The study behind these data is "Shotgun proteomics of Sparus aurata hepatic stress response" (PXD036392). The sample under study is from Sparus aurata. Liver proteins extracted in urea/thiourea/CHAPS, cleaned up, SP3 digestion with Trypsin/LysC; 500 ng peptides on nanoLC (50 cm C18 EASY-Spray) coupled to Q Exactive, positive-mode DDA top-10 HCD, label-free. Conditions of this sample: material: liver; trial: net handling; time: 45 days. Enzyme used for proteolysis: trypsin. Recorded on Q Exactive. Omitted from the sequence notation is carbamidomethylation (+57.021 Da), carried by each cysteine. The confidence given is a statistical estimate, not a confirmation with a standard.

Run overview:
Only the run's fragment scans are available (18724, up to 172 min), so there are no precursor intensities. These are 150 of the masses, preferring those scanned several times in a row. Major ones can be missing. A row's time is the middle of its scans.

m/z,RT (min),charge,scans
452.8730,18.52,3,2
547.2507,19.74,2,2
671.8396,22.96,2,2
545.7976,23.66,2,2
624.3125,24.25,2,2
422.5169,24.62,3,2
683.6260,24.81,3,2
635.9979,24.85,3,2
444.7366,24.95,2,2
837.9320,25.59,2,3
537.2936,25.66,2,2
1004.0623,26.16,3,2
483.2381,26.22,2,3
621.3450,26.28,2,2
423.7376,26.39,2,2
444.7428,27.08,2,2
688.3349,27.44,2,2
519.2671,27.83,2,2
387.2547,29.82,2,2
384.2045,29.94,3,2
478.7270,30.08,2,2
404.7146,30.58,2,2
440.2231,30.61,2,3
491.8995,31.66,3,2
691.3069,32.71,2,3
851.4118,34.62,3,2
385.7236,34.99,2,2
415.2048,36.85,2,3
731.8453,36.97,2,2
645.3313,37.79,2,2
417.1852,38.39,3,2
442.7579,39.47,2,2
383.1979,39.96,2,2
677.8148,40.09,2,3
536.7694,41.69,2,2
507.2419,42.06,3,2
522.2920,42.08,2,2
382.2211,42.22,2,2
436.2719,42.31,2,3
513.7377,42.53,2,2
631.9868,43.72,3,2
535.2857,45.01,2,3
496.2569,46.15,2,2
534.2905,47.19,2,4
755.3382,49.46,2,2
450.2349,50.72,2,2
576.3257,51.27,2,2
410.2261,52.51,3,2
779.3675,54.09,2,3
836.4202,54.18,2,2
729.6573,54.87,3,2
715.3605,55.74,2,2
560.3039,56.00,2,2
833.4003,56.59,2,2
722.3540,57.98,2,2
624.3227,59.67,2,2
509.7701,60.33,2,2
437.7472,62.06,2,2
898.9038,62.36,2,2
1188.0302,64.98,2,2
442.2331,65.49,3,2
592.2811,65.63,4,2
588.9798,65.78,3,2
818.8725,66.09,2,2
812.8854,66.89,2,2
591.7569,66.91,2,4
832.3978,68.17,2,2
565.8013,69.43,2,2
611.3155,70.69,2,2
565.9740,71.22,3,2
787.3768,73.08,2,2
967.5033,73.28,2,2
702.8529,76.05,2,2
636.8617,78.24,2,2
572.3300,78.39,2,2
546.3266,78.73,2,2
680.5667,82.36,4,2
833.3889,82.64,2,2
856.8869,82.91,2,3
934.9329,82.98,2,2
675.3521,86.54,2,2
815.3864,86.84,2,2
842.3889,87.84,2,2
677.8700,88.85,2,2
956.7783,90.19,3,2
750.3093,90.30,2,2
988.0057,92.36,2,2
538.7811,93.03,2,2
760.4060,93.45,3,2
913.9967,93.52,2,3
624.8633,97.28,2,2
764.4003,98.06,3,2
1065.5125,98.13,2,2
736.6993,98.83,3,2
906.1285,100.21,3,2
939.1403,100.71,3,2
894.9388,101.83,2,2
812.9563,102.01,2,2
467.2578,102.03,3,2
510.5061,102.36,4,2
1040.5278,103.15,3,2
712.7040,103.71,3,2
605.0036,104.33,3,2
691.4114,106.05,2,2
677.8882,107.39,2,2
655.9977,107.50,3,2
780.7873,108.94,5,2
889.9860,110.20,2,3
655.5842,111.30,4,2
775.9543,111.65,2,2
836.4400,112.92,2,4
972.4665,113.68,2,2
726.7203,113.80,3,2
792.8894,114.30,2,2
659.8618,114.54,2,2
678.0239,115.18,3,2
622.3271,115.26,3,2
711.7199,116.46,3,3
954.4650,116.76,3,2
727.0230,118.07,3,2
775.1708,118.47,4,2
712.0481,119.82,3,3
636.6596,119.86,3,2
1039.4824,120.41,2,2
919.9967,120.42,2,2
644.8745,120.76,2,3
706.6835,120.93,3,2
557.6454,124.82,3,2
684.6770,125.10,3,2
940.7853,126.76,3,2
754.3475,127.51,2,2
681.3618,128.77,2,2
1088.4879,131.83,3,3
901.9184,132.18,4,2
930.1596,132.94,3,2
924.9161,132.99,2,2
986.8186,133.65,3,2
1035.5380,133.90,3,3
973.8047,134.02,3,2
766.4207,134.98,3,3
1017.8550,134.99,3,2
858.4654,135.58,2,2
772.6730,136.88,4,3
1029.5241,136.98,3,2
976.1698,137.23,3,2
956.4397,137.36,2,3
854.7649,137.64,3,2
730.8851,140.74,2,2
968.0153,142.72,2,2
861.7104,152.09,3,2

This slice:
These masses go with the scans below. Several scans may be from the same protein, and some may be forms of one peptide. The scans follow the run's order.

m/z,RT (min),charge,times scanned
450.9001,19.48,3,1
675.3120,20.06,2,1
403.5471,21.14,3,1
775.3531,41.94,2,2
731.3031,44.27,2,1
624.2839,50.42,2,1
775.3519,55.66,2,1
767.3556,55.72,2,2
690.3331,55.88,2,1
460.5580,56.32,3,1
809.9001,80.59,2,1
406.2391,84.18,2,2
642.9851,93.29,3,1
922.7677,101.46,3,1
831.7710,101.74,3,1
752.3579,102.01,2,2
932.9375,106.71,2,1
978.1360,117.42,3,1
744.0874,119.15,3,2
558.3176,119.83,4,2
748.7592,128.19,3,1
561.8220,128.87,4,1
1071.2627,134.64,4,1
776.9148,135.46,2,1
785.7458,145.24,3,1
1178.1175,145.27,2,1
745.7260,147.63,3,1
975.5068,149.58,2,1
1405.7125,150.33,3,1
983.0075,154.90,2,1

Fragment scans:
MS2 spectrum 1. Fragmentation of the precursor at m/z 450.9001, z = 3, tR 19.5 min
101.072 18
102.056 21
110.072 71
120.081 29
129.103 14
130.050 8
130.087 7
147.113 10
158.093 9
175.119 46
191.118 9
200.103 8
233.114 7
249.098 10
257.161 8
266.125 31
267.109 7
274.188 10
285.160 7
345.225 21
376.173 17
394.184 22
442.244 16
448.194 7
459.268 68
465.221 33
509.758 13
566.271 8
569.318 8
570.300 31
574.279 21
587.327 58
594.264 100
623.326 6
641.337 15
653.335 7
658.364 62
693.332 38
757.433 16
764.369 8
Peak labels: 175.119 [y1+], 274.188 [y2+], 345.225 [y3+], 459.268 [y4+], 587.327 [y5+], 658.364 [y6+], 757.433 [y7+], 266.125 [b2+], 394.184 [b3+], 465.221 [b4+], 233.114 [b4++], 594.264 [b5+], 693.332 [b6+], 764.369 [b7+], 158.093 [y1-NH3+], 257.161 [y2-NH3+], 442.244 [y4-NH3+], 570.300 [y5-NH3+], 641.337 [y6-NH3+], 249.098 [b2-NH3+], 376.173 [b3-H2O+], 448.194 [b4-NH3+], 566.271 [a5+], 200.103 [internal-QA], 101.072 [immonium Q], 102.056 [immonium E], 110.072 [immonium H]
Plausible peptides:
1. HQQAEVAQNAVR	confident
From: Junction plakoglobin a (JUP, A0A671TTF4)

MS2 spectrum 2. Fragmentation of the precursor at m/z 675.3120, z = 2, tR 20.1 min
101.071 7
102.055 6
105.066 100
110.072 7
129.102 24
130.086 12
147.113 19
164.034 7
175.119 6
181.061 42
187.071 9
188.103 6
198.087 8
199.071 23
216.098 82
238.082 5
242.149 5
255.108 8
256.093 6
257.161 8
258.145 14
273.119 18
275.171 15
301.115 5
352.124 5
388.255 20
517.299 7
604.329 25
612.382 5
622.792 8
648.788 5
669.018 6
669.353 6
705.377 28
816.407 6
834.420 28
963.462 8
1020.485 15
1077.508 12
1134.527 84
Peak labels: 147.113 [y1+], 275.171 [y2+], 388.255 [y3+], 517.299 [y4+], 604.329 [y5+], 705.377 [y6+], 834.420 [y7+], 963.462 [y8+], 1020.485 [y9+], 1077.508 [y10+], 1134.527 [y11+], 216.098 [b2+], 273.119 [b3+], 129.102 [y1-H2O+], 130.086 [y1-NH3+], 257.161 [y2-H2O+], 258.145 [y2-NH3+], 816.407 [y7-H2O+], 622.792 [y12-H2O++], 198.087 [b2-H2O+], 199.071 [b2-NH3+], 255.108 [b3-H2O+], 256.093 [b3-NH3+], 188.103 [a2+], 187.071 [internal-GE], 242.149 [internal-IQ], 301.115 [internal-GGGE], 101.071 [immonium Q], 102.055 [immonium E]
Plausible peptides:
1. SQGGGEETSEIQK	confident
From: CD209 antigen-like protein C (LOC115577058, A0A671TGU2)

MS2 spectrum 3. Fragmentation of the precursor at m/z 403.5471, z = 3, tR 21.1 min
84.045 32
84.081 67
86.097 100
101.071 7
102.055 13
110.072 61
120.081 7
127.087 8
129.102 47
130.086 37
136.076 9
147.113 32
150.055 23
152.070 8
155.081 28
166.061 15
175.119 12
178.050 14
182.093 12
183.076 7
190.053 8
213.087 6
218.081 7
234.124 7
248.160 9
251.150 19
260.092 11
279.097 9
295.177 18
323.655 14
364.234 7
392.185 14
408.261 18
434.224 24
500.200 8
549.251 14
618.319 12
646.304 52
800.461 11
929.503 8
Peak labels: 147.113 [y1+], 434.224 [y4+], 549.251 [y5+], 646.304 [y6+], 323.655 [y6++], 392.185 [y7++], 129.102 [y1-H2O+], 130.086 [y1-NH3+], 182.093 [b2-H2O+], 183.076 [b2-NH3+], 295.177 [b3-H2O+], 408.261 [b4-H2O+], 101.071 [a1+], 213.087 [internal-PD], 251.150 [internal-IH], 364.234 [internal-IIH], 500.200 [internal-PDTGE], 84.045 [immonium E-H2O], 84.081 [immonium K-NH3], 86.097 [immonium L/I], 102.055 [immonium E], 110.072 [immonium H]
Plausible peptides:
1. QAIIHPDTGEK	confident
From: Sidoreflexin (SFXN5, A0A671W409)

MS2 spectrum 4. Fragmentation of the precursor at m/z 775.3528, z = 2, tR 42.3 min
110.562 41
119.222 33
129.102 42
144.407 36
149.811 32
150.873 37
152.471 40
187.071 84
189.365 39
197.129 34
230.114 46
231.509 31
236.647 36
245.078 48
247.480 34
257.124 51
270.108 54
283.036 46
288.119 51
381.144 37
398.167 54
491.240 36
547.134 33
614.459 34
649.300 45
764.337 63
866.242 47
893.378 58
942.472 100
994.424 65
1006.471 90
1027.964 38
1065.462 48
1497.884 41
Peak labels: 649.300 [y5+], 1006.471 [y8+], 187.071 [b2+], 288.119 [b3+], 129.102 [y1-H2O+], 942.472 [y8-CH4SO+], 270.108 [b3-H2O+], 398.167 [b4-H2O+]
Plausible peptides:
1. DATQQPLM(+15.99)CVQDK	fairly confident
From: a variant or close relative of Carboxylesterase type B domain-containing protein (A0A671U713)
Probably mixed in: ELEDATESADAMNR, charge 2, m/z 776.33; its peaks: 491.240 [y4+], 764.337 [y7+], 893.378 [y8+], 994.424 [y9+], 1065.462 [y10+]

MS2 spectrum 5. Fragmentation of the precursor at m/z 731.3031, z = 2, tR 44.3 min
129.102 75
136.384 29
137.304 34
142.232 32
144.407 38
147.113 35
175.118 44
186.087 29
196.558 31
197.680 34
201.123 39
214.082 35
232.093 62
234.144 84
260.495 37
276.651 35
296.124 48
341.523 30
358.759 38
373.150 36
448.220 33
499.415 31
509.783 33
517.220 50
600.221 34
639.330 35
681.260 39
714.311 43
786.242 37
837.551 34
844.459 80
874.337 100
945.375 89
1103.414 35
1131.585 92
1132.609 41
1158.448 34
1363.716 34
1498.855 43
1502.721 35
Peak labels: 147.113 [y1+], 234.144 [y2+], 714.311 [y6+], 874.337 [y7+], 945.375 [y8+], 517.220 [b5+], 129.102 [y1-H2O+]
Plausible peptides:
1. (+42.01)-STTNAACEGMYSK	fairly confident
From: CD209 antigen-like protein C (LOC115577058, A0A671TGU2)

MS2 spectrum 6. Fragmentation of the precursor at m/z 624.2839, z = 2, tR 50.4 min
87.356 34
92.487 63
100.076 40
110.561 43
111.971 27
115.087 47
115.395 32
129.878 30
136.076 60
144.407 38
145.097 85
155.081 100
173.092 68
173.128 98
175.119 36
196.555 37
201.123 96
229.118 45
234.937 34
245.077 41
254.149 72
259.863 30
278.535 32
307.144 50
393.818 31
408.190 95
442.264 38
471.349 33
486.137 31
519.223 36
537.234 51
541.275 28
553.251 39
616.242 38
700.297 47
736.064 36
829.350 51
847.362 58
Peak labels: 307.144 [y2+], 408.190 [y3+], 537.234 [y4+], 700.297 [y5+], 847.362 [y6+], 173.092 [b2+], 519.223 [y4-H2O+], 829.350 [y6-H2O+], 155.081 [b2-H2O+], 254.149 [b3-H2O+], 145.097 [a2+], 173.128 [internal-TV-CO], 201.123 [internal-TV], 229.118 [internal-VE], 136.076 [immonium Y]
Plausible peptides:
1. ATVEFYETCK	confident
From: Saxitoxin and tetrodotoxin-binding protein 1-like (LOC115577674, A0A671UWA6)

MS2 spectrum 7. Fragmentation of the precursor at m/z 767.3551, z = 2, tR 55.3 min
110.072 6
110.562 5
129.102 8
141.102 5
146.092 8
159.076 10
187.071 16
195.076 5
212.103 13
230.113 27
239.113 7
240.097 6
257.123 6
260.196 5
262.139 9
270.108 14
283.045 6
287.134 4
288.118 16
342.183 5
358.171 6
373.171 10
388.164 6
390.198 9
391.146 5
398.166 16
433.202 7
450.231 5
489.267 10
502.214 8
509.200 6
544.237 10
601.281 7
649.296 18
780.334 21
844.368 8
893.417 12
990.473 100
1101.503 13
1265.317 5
Relative to scan 4, the neutral mass is about 16.00 Da lighter. Shared peaks include that scan's b2+, b3+ and y5+. Shifted by that mass: scan 4's y8+ to 990.473.
Peak labels: 262.139 [y2+], 390.198 [y3+], 489.267 [y4+], 649.296 [y5+], 780.334 [y6+], 893.417 [y7+], 990.473 [y8+], 187.071 [b2+], 288.118 [b3+], 544.237 [b5+], 129.102 [y1-H2O+], 373.171 [y3-NH3+], 1101.503 [y9-NH3+], 270.108 [b3-H2O+], 398.166 [b4-H2O+], 159.076 [a2+], 212.103 [internal-TQ-H2O], 230.113 [internal-TQ], 257.123 [internal-QQ], 342.183 [internal-PLM], 358.171 [internal-TQQ], 388.164 [internal-CVQ], 391.146 [internal-MCV], 502.214 [internal-PLMC], 601.281 [internal-PLMCV]
Plausible peptides:
1. DATQQPLMCVQDK	confident
From: a variant or close relative of Carboxylesterase type B domain-containing protein (A0A671U713)

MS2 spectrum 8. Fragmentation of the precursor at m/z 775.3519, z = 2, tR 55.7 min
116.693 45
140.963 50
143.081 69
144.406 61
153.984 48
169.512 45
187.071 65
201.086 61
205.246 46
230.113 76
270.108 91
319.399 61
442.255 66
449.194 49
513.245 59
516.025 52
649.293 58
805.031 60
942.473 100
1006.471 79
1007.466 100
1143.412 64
Same precursor as scan 4, but 13 min later. Shared peaks include that scan's b2+, y5+ and y8+.
Peak labels: 649.293 [y5+], 1006.471 [y8+], 187.071 [b2+], 942.473 [y8-CH4SO+], 270.108 [b3-H2O+], 1007.466 [y8+ 13C]
Plausible peptides:
1. DATQQPLM(+15.99)CVQDK	fairly confident
From: a variant or close relative of Carboxylesterase type B domain-containing protein (A0A671U713)

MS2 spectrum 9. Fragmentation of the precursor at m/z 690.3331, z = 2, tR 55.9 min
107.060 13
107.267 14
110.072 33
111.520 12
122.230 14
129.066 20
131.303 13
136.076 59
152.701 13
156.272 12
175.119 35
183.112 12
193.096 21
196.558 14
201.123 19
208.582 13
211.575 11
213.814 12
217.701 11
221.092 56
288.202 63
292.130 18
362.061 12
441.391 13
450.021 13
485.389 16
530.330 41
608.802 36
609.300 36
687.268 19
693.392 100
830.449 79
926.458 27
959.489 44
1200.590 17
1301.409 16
Peak labels: 175.119 [y1+], 288.202 [y2+], 530.330 [y4+], 693.392 [y5+], 830.449 [y6+], 959.489 [y7+], 608.802 [y10++], 221.092 [b2+], 292.130 [b3+], 687.268 [b6+], 193.096 [a2+], 129.066 [internal-GA], 110.072 [immonium H], 136.076 [immonium Y], 609.300 [y10++ 13C]
Plausible peptides:
1. YGAEEHYLEIR	confident
From: Carboxylesterase type B domain-containing protein (A0A671U713)

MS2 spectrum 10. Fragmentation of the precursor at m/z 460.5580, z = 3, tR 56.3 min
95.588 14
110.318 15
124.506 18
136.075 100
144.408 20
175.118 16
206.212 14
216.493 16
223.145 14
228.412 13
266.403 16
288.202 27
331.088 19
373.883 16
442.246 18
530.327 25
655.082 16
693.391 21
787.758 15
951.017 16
Same neutral mass as scan 9, in a different charge state and at about the same time. The peaks in common include that scan's y1+, y2+, y4+ and y5+.
Peak labels: 175.118 [y1+], 288.202 [y2+], 530.327 [y4+], 693.391 [y5+], 136.075 [immonium Y]
Plausible peptides:
1. YGAEEHYLEIR	fairly confident
From: Carboxylesterase type B domain-containing protein (A0A671U713)

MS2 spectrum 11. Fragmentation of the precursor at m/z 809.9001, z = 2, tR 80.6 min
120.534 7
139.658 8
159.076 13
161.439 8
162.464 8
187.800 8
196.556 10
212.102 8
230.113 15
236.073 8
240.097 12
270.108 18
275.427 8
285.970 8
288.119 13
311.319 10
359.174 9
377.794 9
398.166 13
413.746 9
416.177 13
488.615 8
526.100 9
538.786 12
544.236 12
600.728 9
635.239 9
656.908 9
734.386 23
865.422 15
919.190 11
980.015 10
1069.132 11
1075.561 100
Peak labels: 734.386 [y6+], 865.422 [y7+], 1075.561 [y9+], 288.119 [b3+], 416.177 [b4+], 544.236 [b5+], 270.108 [b3-H2O+], 398.166 [b4-H2O+], 159.076 [a2+], 212.102 [internal-TQ-H2O], 230.113 [internal-TQ]
Plausible peptides:
1. DATQQPLMCVQSIK	fairly confident
From: a variant or close relative of Carboxylesterase type B domain-containing protein (A0A671U713)

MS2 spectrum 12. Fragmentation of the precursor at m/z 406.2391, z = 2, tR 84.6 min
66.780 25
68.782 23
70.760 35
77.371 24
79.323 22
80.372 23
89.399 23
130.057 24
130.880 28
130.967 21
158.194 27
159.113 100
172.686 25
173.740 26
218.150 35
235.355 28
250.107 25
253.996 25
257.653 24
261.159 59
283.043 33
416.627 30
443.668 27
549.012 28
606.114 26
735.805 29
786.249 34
Peak labels: nothing assigned
Plausible peptides: no confident match

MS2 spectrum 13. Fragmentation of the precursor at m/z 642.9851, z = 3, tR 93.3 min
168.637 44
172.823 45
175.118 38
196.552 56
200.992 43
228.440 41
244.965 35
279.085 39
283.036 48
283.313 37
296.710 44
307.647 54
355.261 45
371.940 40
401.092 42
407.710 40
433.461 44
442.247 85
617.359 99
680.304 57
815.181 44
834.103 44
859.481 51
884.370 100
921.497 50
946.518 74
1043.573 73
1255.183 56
Peak labels: 175.118 [y1+], 617.359 [y5+], 859.481 [y7+], 946.518 [y8+], 1043.573 [y9+], 884.370 [b9+]
Plausible peptides:
1. GSDHSASLEPSELTELVR	fairly confident
From: N-acetylneuraminate-9-phosphate synthase (NANS, A0A671UX62)

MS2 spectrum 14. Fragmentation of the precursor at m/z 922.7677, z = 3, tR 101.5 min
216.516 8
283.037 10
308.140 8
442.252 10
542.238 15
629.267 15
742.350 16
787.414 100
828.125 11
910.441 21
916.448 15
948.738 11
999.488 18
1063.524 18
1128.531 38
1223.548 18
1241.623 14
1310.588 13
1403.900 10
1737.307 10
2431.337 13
Peak labels: 787.414 [y7+], 916.448 [y8+], 1063.524 [y9+], 1223.548 [y10+], 1310.588 [y11+], 629.267 [b5+], 742.350 [b6+], 999.488 [b9+], 1128.531 [b10+], 1241.623 [b11+], 910.441 [b8-H2O+], 542.238 [internal-PANQM]
Plausible peptides:
1. AYHEQLSVAEITNSCFEPANQMVK	fairly confident
From: a variant or close relative of Tubulin alpha chain (LOC115577038, A0A671YW87)

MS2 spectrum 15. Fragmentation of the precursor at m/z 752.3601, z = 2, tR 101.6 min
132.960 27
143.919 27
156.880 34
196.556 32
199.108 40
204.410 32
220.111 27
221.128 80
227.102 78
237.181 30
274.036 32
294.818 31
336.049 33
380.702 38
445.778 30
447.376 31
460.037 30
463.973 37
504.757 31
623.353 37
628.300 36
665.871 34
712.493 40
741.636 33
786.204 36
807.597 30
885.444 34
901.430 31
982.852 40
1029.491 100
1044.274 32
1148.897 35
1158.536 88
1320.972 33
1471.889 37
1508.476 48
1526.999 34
Peak labels: 623.353 [y5+], 885.444 [y7+], 1029.491 [y9+], 1158.536 [y10+], 628.300 [y11++], 221.128 [a2+]
Plausible peptides:
1. TFPEGSFDVVYSR	fairly confident
From: phosphoethanolamine N-methyltransferase (pmt, A0A671VYI3)

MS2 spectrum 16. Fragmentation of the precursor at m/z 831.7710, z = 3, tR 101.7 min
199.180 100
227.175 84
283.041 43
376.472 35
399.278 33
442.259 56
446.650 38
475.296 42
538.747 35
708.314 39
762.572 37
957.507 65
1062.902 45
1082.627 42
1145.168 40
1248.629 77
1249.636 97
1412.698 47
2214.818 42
Peak labels: 957.507 [y10+], 1248.629 [y13+], 227.175 [b2+], 1082.627 [b10+], 199.180 [a2+], 1249.636 [y13+ 13C]
Plausible peptides:
1. ILLDSQADLIYPGHGPVVQDAGSK	tentative
From: Endoribonuclease LACTB2 (LACTB2, A0A671Z1S3), if the peptide is right

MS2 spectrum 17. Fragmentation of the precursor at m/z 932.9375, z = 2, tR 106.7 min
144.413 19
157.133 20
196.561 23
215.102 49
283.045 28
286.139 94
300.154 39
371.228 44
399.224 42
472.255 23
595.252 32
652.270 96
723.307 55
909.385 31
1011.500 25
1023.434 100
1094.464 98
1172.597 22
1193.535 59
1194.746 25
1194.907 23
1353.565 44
Peak labels: 595.252 [y6+], 652.270 [y7+], 723.307 [y8+], 909.385 [y9+], 1023.434 [y11+], 1094.464 [y12+], 1193.535 [y13+], 1353.565 [y14+], 215.102 [b2+], 286.139 [b3+], 399.224 [b4+], 371.228 [a4+], 300.154 [internal-DAI]
Plausible peptides:
1. VDAILCVAGGWAGGSCGSK	confident
From: Dihydropteridine reductase (QDPR, A0A671W1N9)

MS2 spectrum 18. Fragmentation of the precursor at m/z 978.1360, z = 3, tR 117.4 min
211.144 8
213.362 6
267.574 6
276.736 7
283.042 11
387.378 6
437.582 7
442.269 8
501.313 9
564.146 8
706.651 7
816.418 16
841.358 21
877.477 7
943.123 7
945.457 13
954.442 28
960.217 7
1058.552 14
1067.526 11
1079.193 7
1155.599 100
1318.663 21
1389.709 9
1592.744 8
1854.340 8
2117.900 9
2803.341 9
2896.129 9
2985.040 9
Peak labels: 501.313 [y4+], 816.418 [y7+], 945.457 [y8+], 1058.552 [y9+], 1155.599 [y10+], 1318.663 [y11+], 1389.709 [y12+], 2803.341 [y24+], 841.358 [b7+], 954.442 [b8+], 1067.526 [b9+], 211.144 [internal-PL]
Plausible peptides:
1. EHNQNFAILQCTSAYPLEAEDVNLR	fairly confident
From: N-acetylneuraminate-9-phosphate synthase (NANS, A0A671UX62)

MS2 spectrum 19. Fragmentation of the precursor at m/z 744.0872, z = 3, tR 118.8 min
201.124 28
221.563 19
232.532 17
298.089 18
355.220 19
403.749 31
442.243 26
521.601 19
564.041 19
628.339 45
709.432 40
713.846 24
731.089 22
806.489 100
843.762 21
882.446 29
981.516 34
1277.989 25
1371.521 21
Peak labels: 709.432 [y7+], 355.220 [y7++], 806.489 [y8+], 403.749 [y8++], 882.446 [b9+], 981.516 [b10+]
Plausible peptides:
1. EAGVHAFLGVPFAKPPVGPALR	tentative
From: Carboxylesterase type B domain-containing protein (A0A671U713), if the peptide is right

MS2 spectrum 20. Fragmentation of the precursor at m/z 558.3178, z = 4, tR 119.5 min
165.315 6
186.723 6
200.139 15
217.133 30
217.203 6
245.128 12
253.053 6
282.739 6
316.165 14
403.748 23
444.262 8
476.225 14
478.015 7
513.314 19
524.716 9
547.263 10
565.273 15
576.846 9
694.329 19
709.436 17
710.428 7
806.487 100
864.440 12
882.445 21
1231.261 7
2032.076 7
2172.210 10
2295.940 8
Peak labels: 513.314 [y5+], 709.436 [y7+], 806.487 [y8+], 403.748 [y8++], 576.846 [y11++], 565.273 [b6+], 882.445 [b9+], 476.225 [b5-H2O+], 547.263 [b6-H2O+], 694.329 [b7-H2O+], 864.440 [b9-H2O+], 200.139 [internal-AK], 217.133 [internal-PF-CO], 245.128 [internal-PF], 316.165 [internal-PFA], 444.262 [internal-PFAK]
Plausible peptides:
1. EAGVHAFLGVPFAKPPVGPALR	fairly confident
From: Carboxylesterase type B domain-containing protein (A0A671U713)

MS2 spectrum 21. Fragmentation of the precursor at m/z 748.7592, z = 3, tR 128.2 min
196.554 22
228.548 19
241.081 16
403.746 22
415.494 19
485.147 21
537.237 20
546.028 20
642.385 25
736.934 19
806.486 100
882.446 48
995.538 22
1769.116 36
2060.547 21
Peak labels: 806.486 [y8+], 403.746 [y8++], 882.446 [b9+], 995.538 [b10+]
Plausible peptides:
1. EAGVHAFLGIPFAKPPVGPALR	tentative
From: a variant or close relative of Carboxylesterase type B domain-containing protein (A0A671U713), if the peptide is right

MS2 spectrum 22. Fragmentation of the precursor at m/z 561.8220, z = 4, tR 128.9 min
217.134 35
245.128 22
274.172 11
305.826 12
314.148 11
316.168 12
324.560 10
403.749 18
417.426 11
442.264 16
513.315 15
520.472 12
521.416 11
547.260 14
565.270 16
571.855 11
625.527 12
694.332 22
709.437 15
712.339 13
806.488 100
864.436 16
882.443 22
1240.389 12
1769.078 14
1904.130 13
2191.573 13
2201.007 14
Peak labels: 513.315 [y5+], 709.437 [y7+], 806.488 [y8+], 403.749 [y8++], 565.270 [b6+], 712.339 [b7+], 882.443 [b9+], 547.260 [b6-H2O+], 694.332 [b7-H2O+], 864.436 [b9-H2O+], 217.134 [internal-PF-CO], 245.128 [internal-PF], 316.168 [internal-PFA]
Plausible peptides:
1. EAGVHAFLGIPFAKPPVGPALR	fairly confident
From: a variant or close relative of Carboxylesterase type B domain-containing protein (A0A671U713)

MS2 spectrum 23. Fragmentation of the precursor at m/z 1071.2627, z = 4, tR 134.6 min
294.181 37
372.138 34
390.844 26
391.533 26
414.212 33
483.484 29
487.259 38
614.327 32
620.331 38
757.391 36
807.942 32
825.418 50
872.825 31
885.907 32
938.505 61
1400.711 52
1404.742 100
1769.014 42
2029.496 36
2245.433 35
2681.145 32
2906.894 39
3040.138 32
Peak labels: 620.331 [y6+], 757.391 [y7+], 1400.711 [y13+], 414.212 [b3+], 614.327 [b5+], 825.418 [b7+], 938.505 [b8+]
Plausible peptides:
1. IHYISPNIYCCGAGTAADTEMTTQIISSNLELHSLSTGR	tentative
From: Proteasome subunit beta (PSMB7, A0A671XMX3), if the peptide is right

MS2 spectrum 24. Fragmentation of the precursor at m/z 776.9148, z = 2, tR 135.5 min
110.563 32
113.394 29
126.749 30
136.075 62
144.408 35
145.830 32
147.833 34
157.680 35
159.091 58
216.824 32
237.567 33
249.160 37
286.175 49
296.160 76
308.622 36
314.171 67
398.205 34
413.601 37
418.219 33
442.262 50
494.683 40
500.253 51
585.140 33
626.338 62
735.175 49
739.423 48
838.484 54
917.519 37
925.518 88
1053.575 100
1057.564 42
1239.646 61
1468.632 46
Peak labels: 626.338 [y5+], 739.423 [y6+], 838.484 [y7+], 925.518 [y8+], 1053.575 [y9+], 1239.646 [y10+], 314.171 [b3+], 500.253 [b4+], 296.160 [b3-H2O+], 286.175 [a3+], 159.091 [immonium W]
Plausible peptides:
1. (+42.01)-ASLWQSVLSVHQR	confident
From: Elongation of very long chain fatty acids protein (ELOVL4, A0A023I9C3)

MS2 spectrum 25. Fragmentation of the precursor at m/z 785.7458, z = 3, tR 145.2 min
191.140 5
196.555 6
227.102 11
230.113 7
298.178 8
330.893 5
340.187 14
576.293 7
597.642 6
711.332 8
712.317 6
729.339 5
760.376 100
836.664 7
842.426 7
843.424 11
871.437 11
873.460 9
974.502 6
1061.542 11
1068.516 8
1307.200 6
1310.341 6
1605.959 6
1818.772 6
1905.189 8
Peak labels: 576.293 [y5+], 760.376 [y7+], 873.460 [y8+], 974.502 [y9+], 1061.542 [y10+], 729.339 [b6+], 842.426 [b7+], 1068.516 [b9+], 711.332 [b6-H2O+], 712.317 [b6-NH3+], 227.102 [internal-PE], 230.113 [internal-TQ], 298.178 [internal-LPS], 340.187 [internal-ELP]
Plausible peptides:
1. ELTQQELPEILSTLPSLAGCR	fairly confident
From: phosphoethanolamine N-methyltransferase (pmt, A0A671VYI3)

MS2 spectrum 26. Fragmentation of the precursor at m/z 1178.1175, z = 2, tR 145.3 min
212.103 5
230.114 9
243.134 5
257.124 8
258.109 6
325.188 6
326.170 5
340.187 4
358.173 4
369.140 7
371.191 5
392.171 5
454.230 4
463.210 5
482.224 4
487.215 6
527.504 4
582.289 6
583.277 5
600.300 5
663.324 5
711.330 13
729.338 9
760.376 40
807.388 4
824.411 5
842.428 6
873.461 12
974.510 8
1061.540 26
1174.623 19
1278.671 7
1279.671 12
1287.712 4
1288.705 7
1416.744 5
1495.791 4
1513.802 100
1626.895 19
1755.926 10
Same neutral mass as scan 25, at another charge and at about the same time. Recurring here: that scan's b6+, b7+, y7+, y8+, y9+ and y10+.
Peak labels: 392.171 [y3+], 463.210 [y4+], 663.324 [y6+], 760.376 [y7+], 873.461 [y8+], 974.510 [y9+], 1061.540 [y10+], 1174.623 [y11+], 1287.712 [y12+], 1416.744 [y13+], 1513.802 [y14+], 1626.895 [y15+], 1755.926 [y16+], 243.134 [b2+], 600.300 [b5+], 729.338 [b6+], 842.428 [b7+], 1495.791 [y14-H2O+], 326.170 [b3-H2O+], 454.230 [b4-H2O+], 582.289 [b5-H2O+], 583.277 [b5-NH3+], 711.330 [b6-H2O+], 824.411 [b7-H2O+], 212.103 [internal-TQ-H2O], 230.114 [internal-TQ], 257.124 [internal-QQ], 258.109 [internal-QE], 340.187 [internal-ELP], 358.173 [internal-TQQ], 371.191 [internal-QEL], 487.215 [internal-TQQE]
Plausible peptides:
1. ELTQQELPEILSTLPSLAGCR	confident
From: phosphoethanolamine N-methyltransferase (pmt, A0A671VYI3)

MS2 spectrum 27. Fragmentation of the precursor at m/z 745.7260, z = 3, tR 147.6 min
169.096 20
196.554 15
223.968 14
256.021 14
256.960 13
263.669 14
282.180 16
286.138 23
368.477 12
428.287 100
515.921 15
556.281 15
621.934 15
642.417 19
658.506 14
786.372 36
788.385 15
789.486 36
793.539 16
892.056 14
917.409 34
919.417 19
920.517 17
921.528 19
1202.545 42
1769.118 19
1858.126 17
Peak labels: 428.287 [y4+], 642.417 [y6+], 789.486 [y7+], 920.517 [y8+], 556.281 [b5+], 786.372 [b7+], 917.409 [b8+], 1202.545 [b11+], 169.096 [internal-PA], 282.180 [internal-IPA], 286.138 [internal-DGL], 921.528 [y8+ 13C]
Plausible peptides:
1. NRDGLTEMLGDLMFTIPAIK	fairly confident
From: Carboxylesterase type B domain-containing protein (A0A671U713)

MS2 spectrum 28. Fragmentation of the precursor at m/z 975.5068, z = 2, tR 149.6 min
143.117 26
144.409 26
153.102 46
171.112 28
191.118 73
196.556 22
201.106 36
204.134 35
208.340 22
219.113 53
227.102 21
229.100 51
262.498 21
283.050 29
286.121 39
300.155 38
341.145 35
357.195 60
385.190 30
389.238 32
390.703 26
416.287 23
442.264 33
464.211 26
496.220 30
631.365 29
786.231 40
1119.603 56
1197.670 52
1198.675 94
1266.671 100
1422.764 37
Peak labels: 204.134 [y2+], 416.287 [y4+], 1119.603 [y10+], 1266.671 [y11+], 1422.764 [y13+], 171.112 [b2+], 300.155 [b3+], 153.102 [b2-H2O+], 143.117 [a2+], 286.121 [internal-PMG], 385.190 [internal-PMGV]
Plausible peptides:
1. VAEPMGVFAEDIFQLVGK	fairly confident
From: N-acetylneuraminate-9-phosphate synthase (NANS, A0A671UX62)

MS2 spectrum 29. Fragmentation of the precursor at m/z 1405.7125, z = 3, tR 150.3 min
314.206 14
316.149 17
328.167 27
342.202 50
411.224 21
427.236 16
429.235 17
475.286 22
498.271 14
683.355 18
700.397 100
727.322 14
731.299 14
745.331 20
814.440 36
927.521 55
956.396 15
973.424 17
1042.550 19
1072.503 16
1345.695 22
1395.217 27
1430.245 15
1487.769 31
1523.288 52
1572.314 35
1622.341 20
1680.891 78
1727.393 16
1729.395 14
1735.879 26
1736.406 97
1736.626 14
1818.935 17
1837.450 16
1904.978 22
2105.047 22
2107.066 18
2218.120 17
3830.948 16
Peak labels: 475.286 [y4+], 700.397 [y6+], 814.440 [y7+], 927.521 [y8+], 1042.550 [y9+], 1680.891 [y15+], 1904.978 [y17+], 2105.047 [y19+], 2218.120 [y20+], 1430.245 [y27++], 1572.314 [y30++], 1735.879 [y33++], 342.202 [b3+], 429.235 [b4+], 745.331 [b7+], 973.424 [b9+], 1072.503 [b10+], 1727.393 [y33-NH3++], 411.224 [b4-H2O+], 727.322 [b7-H2O+], 956.396 [b9-NH3+], 314.206 [a3+], 316.149 [internal-ISD], 328.167 [internal-PMV], 427.236 [internal-PMVV], 498.271 [internal-PMVVA]
Plausible peptides:
1. DLISDSNPMVVANAVAALSEIAESHPNSNLLDLNPQTINK	fairly confident
From: AP complex subunit beta (AP1B1, A0A671V489)

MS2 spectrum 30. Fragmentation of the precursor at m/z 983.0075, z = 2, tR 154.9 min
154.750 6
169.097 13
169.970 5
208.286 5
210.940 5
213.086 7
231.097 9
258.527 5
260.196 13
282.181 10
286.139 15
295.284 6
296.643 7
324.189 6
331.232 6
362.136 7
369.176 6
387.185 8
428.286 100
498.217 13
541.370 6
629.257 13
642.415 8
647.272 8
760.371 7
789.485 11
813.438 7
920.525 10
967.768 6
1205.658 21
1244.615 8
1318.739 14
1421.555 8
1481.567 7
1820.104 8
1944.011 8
Relative to scan 27, this peptide measures about 270.16 Da lighter. Recurring here: scan 27's y4+, y6+, y7+ and y8+.
Peak labels: 260.196 [y2+], 331.232 [y3+], 428.286 [y4+], 541.370 [y5+], 642.415 [y6+], 789.485 [y7+], 920.525 [y8+], 1205.658 [y11+], 1318.739 [y12+], 286.139 [b3+], 387.185 [b4+], 647.272 [b6+], 369.176 [b4-H2O+], 498.217 [b5-H2O+], 629.257 [b6-H2O+], 169.097 [internal-PA], 213.086 [internal-TE-H2O], 231.097 [internal-TE], 282.181 [internal-IPA], 362.136 [internal-TEM]
Plausible peptides:
1. DGLTEMLGDLMFTIPAIK	confident
From: Carboxylesterase type B domain-containing protein (A0A671U713)

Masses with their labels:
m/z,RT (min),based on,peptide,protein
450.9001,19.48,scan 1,HQQAEVAQNAVR,JUP
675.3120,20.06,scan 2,SQGGGEETSEIQK,CD209 antigen-like protein C (A0A671TGU2)
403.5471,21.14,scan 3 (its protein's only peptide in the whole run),QAIIHPDTGEK,SFXN5 (rests on one peptide)
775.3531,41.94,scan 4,DATQQPLM(+15.99)CVQDK,a variant or close relative of Carboxylesterase type B domain-containing protein (A0A671U713)
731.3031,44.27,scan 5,(+42.01)-STTNAACEGMYSK,CD209 antigen-like protein C (A0A671TGU2)
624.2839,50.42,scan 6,ATVEFYETCK,Saxitoxin and tetrodotoxin-binding protein 1-like (A0A671UWA6)
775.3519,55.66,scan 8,DATQQPLM(+15.99)CVQDK,a variant or close relative of Carboxylesterase type B domain-containing protein (A0A671U713)
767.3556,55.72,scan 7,DATQQPLMCVQDK,a variant or close relative of Carboxylesterase type B domain-containing protein (A0A671U713)
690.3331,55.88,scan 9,YGAEEHYLEIR,Carboxylesterase type B domain-containing protein (A0A671U713)
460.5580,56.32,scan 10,YGAEEHYLEIR,Carboxylesterase type B domain-containing protein (A0A671U713)
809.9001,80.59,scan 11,DATQQPLMCVQSIK,a variant or close relative of Carboxylesterase type B domain-containing protein (A0A671U713)
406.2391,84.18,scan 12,unassigned,-
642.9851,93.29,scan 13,GSDHSASLEPSELTELVR,NANS
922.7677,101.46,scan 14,AYHEQLSVAEITNSCFEPANQMVK,a variant or close relative of Tubulin alpha chain (A0A671YW87)
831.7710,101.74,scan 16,ILLDSQADLIYPGHGPVVQDAGSK (uncertain),"LACTB2, if the peptide is right"
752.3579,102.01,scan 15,TFPEGSFDVVYSR,pmt
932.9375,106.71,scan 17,VDAILCVAGGWAGGSCGSK,QDPR
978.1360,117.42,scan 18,EHNQNFAILQCTSAYPLEAEDVNLR,NANS
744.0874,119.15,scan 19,EAGVHAFLGVPFAKPPVGPALR (uncertain),"Carboxylesterase type B domain-containing protein (A0A671U713), if the peptide is right"
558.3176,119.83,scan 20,EAGVHAFLGVPFAKPPVGPALR,Carboxylesterase type B domain-containing protein (A0A671U713)
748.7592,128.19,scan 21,EAGVHAFLGIPFAKPPVGPALR (uncertain),"a variant or close relative of Carboxylesterase type B domain-containing protein (A0A671U713), if the peptide is right"
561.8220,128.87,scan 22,EAGVHAFLGIPFAKPPVGPALR,a variant or close relative of Carboxylesterase type B domain-containing protein (A0A671U713)
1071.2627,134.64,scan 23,IHYISPNIYCCGAGTAADTEMTTQIISSNLELHSLSTGR (uncertain),"PSMB7, if the peptide is right"
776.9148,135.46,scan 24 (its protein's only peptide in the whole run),(+42.01)-ASLWQSVLSVHQR,ELOVL4 (rests on one peptide)
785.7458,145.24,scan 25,ELTQQELPEILSTLPSLAGCR,pmt
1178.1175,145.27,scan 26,ELTQQELPEILSTLPSLAGCR,pmt
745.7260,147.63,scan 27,NRDGLTEMLGDLMFTIPAIK,Carboxylesterase type B domain-containing protein (A0A671U713)
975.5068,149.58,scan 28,VAEPMGVFAEDIFQLVGK,NANS
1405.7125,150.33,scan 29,DLISDSNPMVVANAVAALSEIAESHPNSNLLDLNPQTINK,AP1B1
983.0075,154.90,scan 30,DGLTEMLGDLMFTIPAIK,Carboxylesterase type B domain-containing protein (A0A671U713)

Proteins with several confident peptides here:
- Scans 2 and 5: 2 peptides of CD209 antigen-like protein C (LOC115577058, A0A671TGU2). These scans cover residues 2-14 and 81-93 of its 294 residues.
- Scans 4, 7, 8, 9, 10, 11, 20, 22, 27 and 30: 7 peptides of Carboxylesterase type B domain-containing protein (A0A671U713) or of its close relatives. Scans 19 and 21 may belong here too.
- Scans 13, 18 and 28: 3 peptides of N-acetylneuraminate-9-phosphate synthase (NANS, A0A671UX62). These scans cover residues 174-198, 247-264 and 316-333 of its 359 residues.
- Scans 15, 25 and 26: 2 peptides of phosphoethanolamine N-methyltransferase (pmt, A0A671VYI3). These scans cover residues 32-52 and 344-356 of its 492 residues.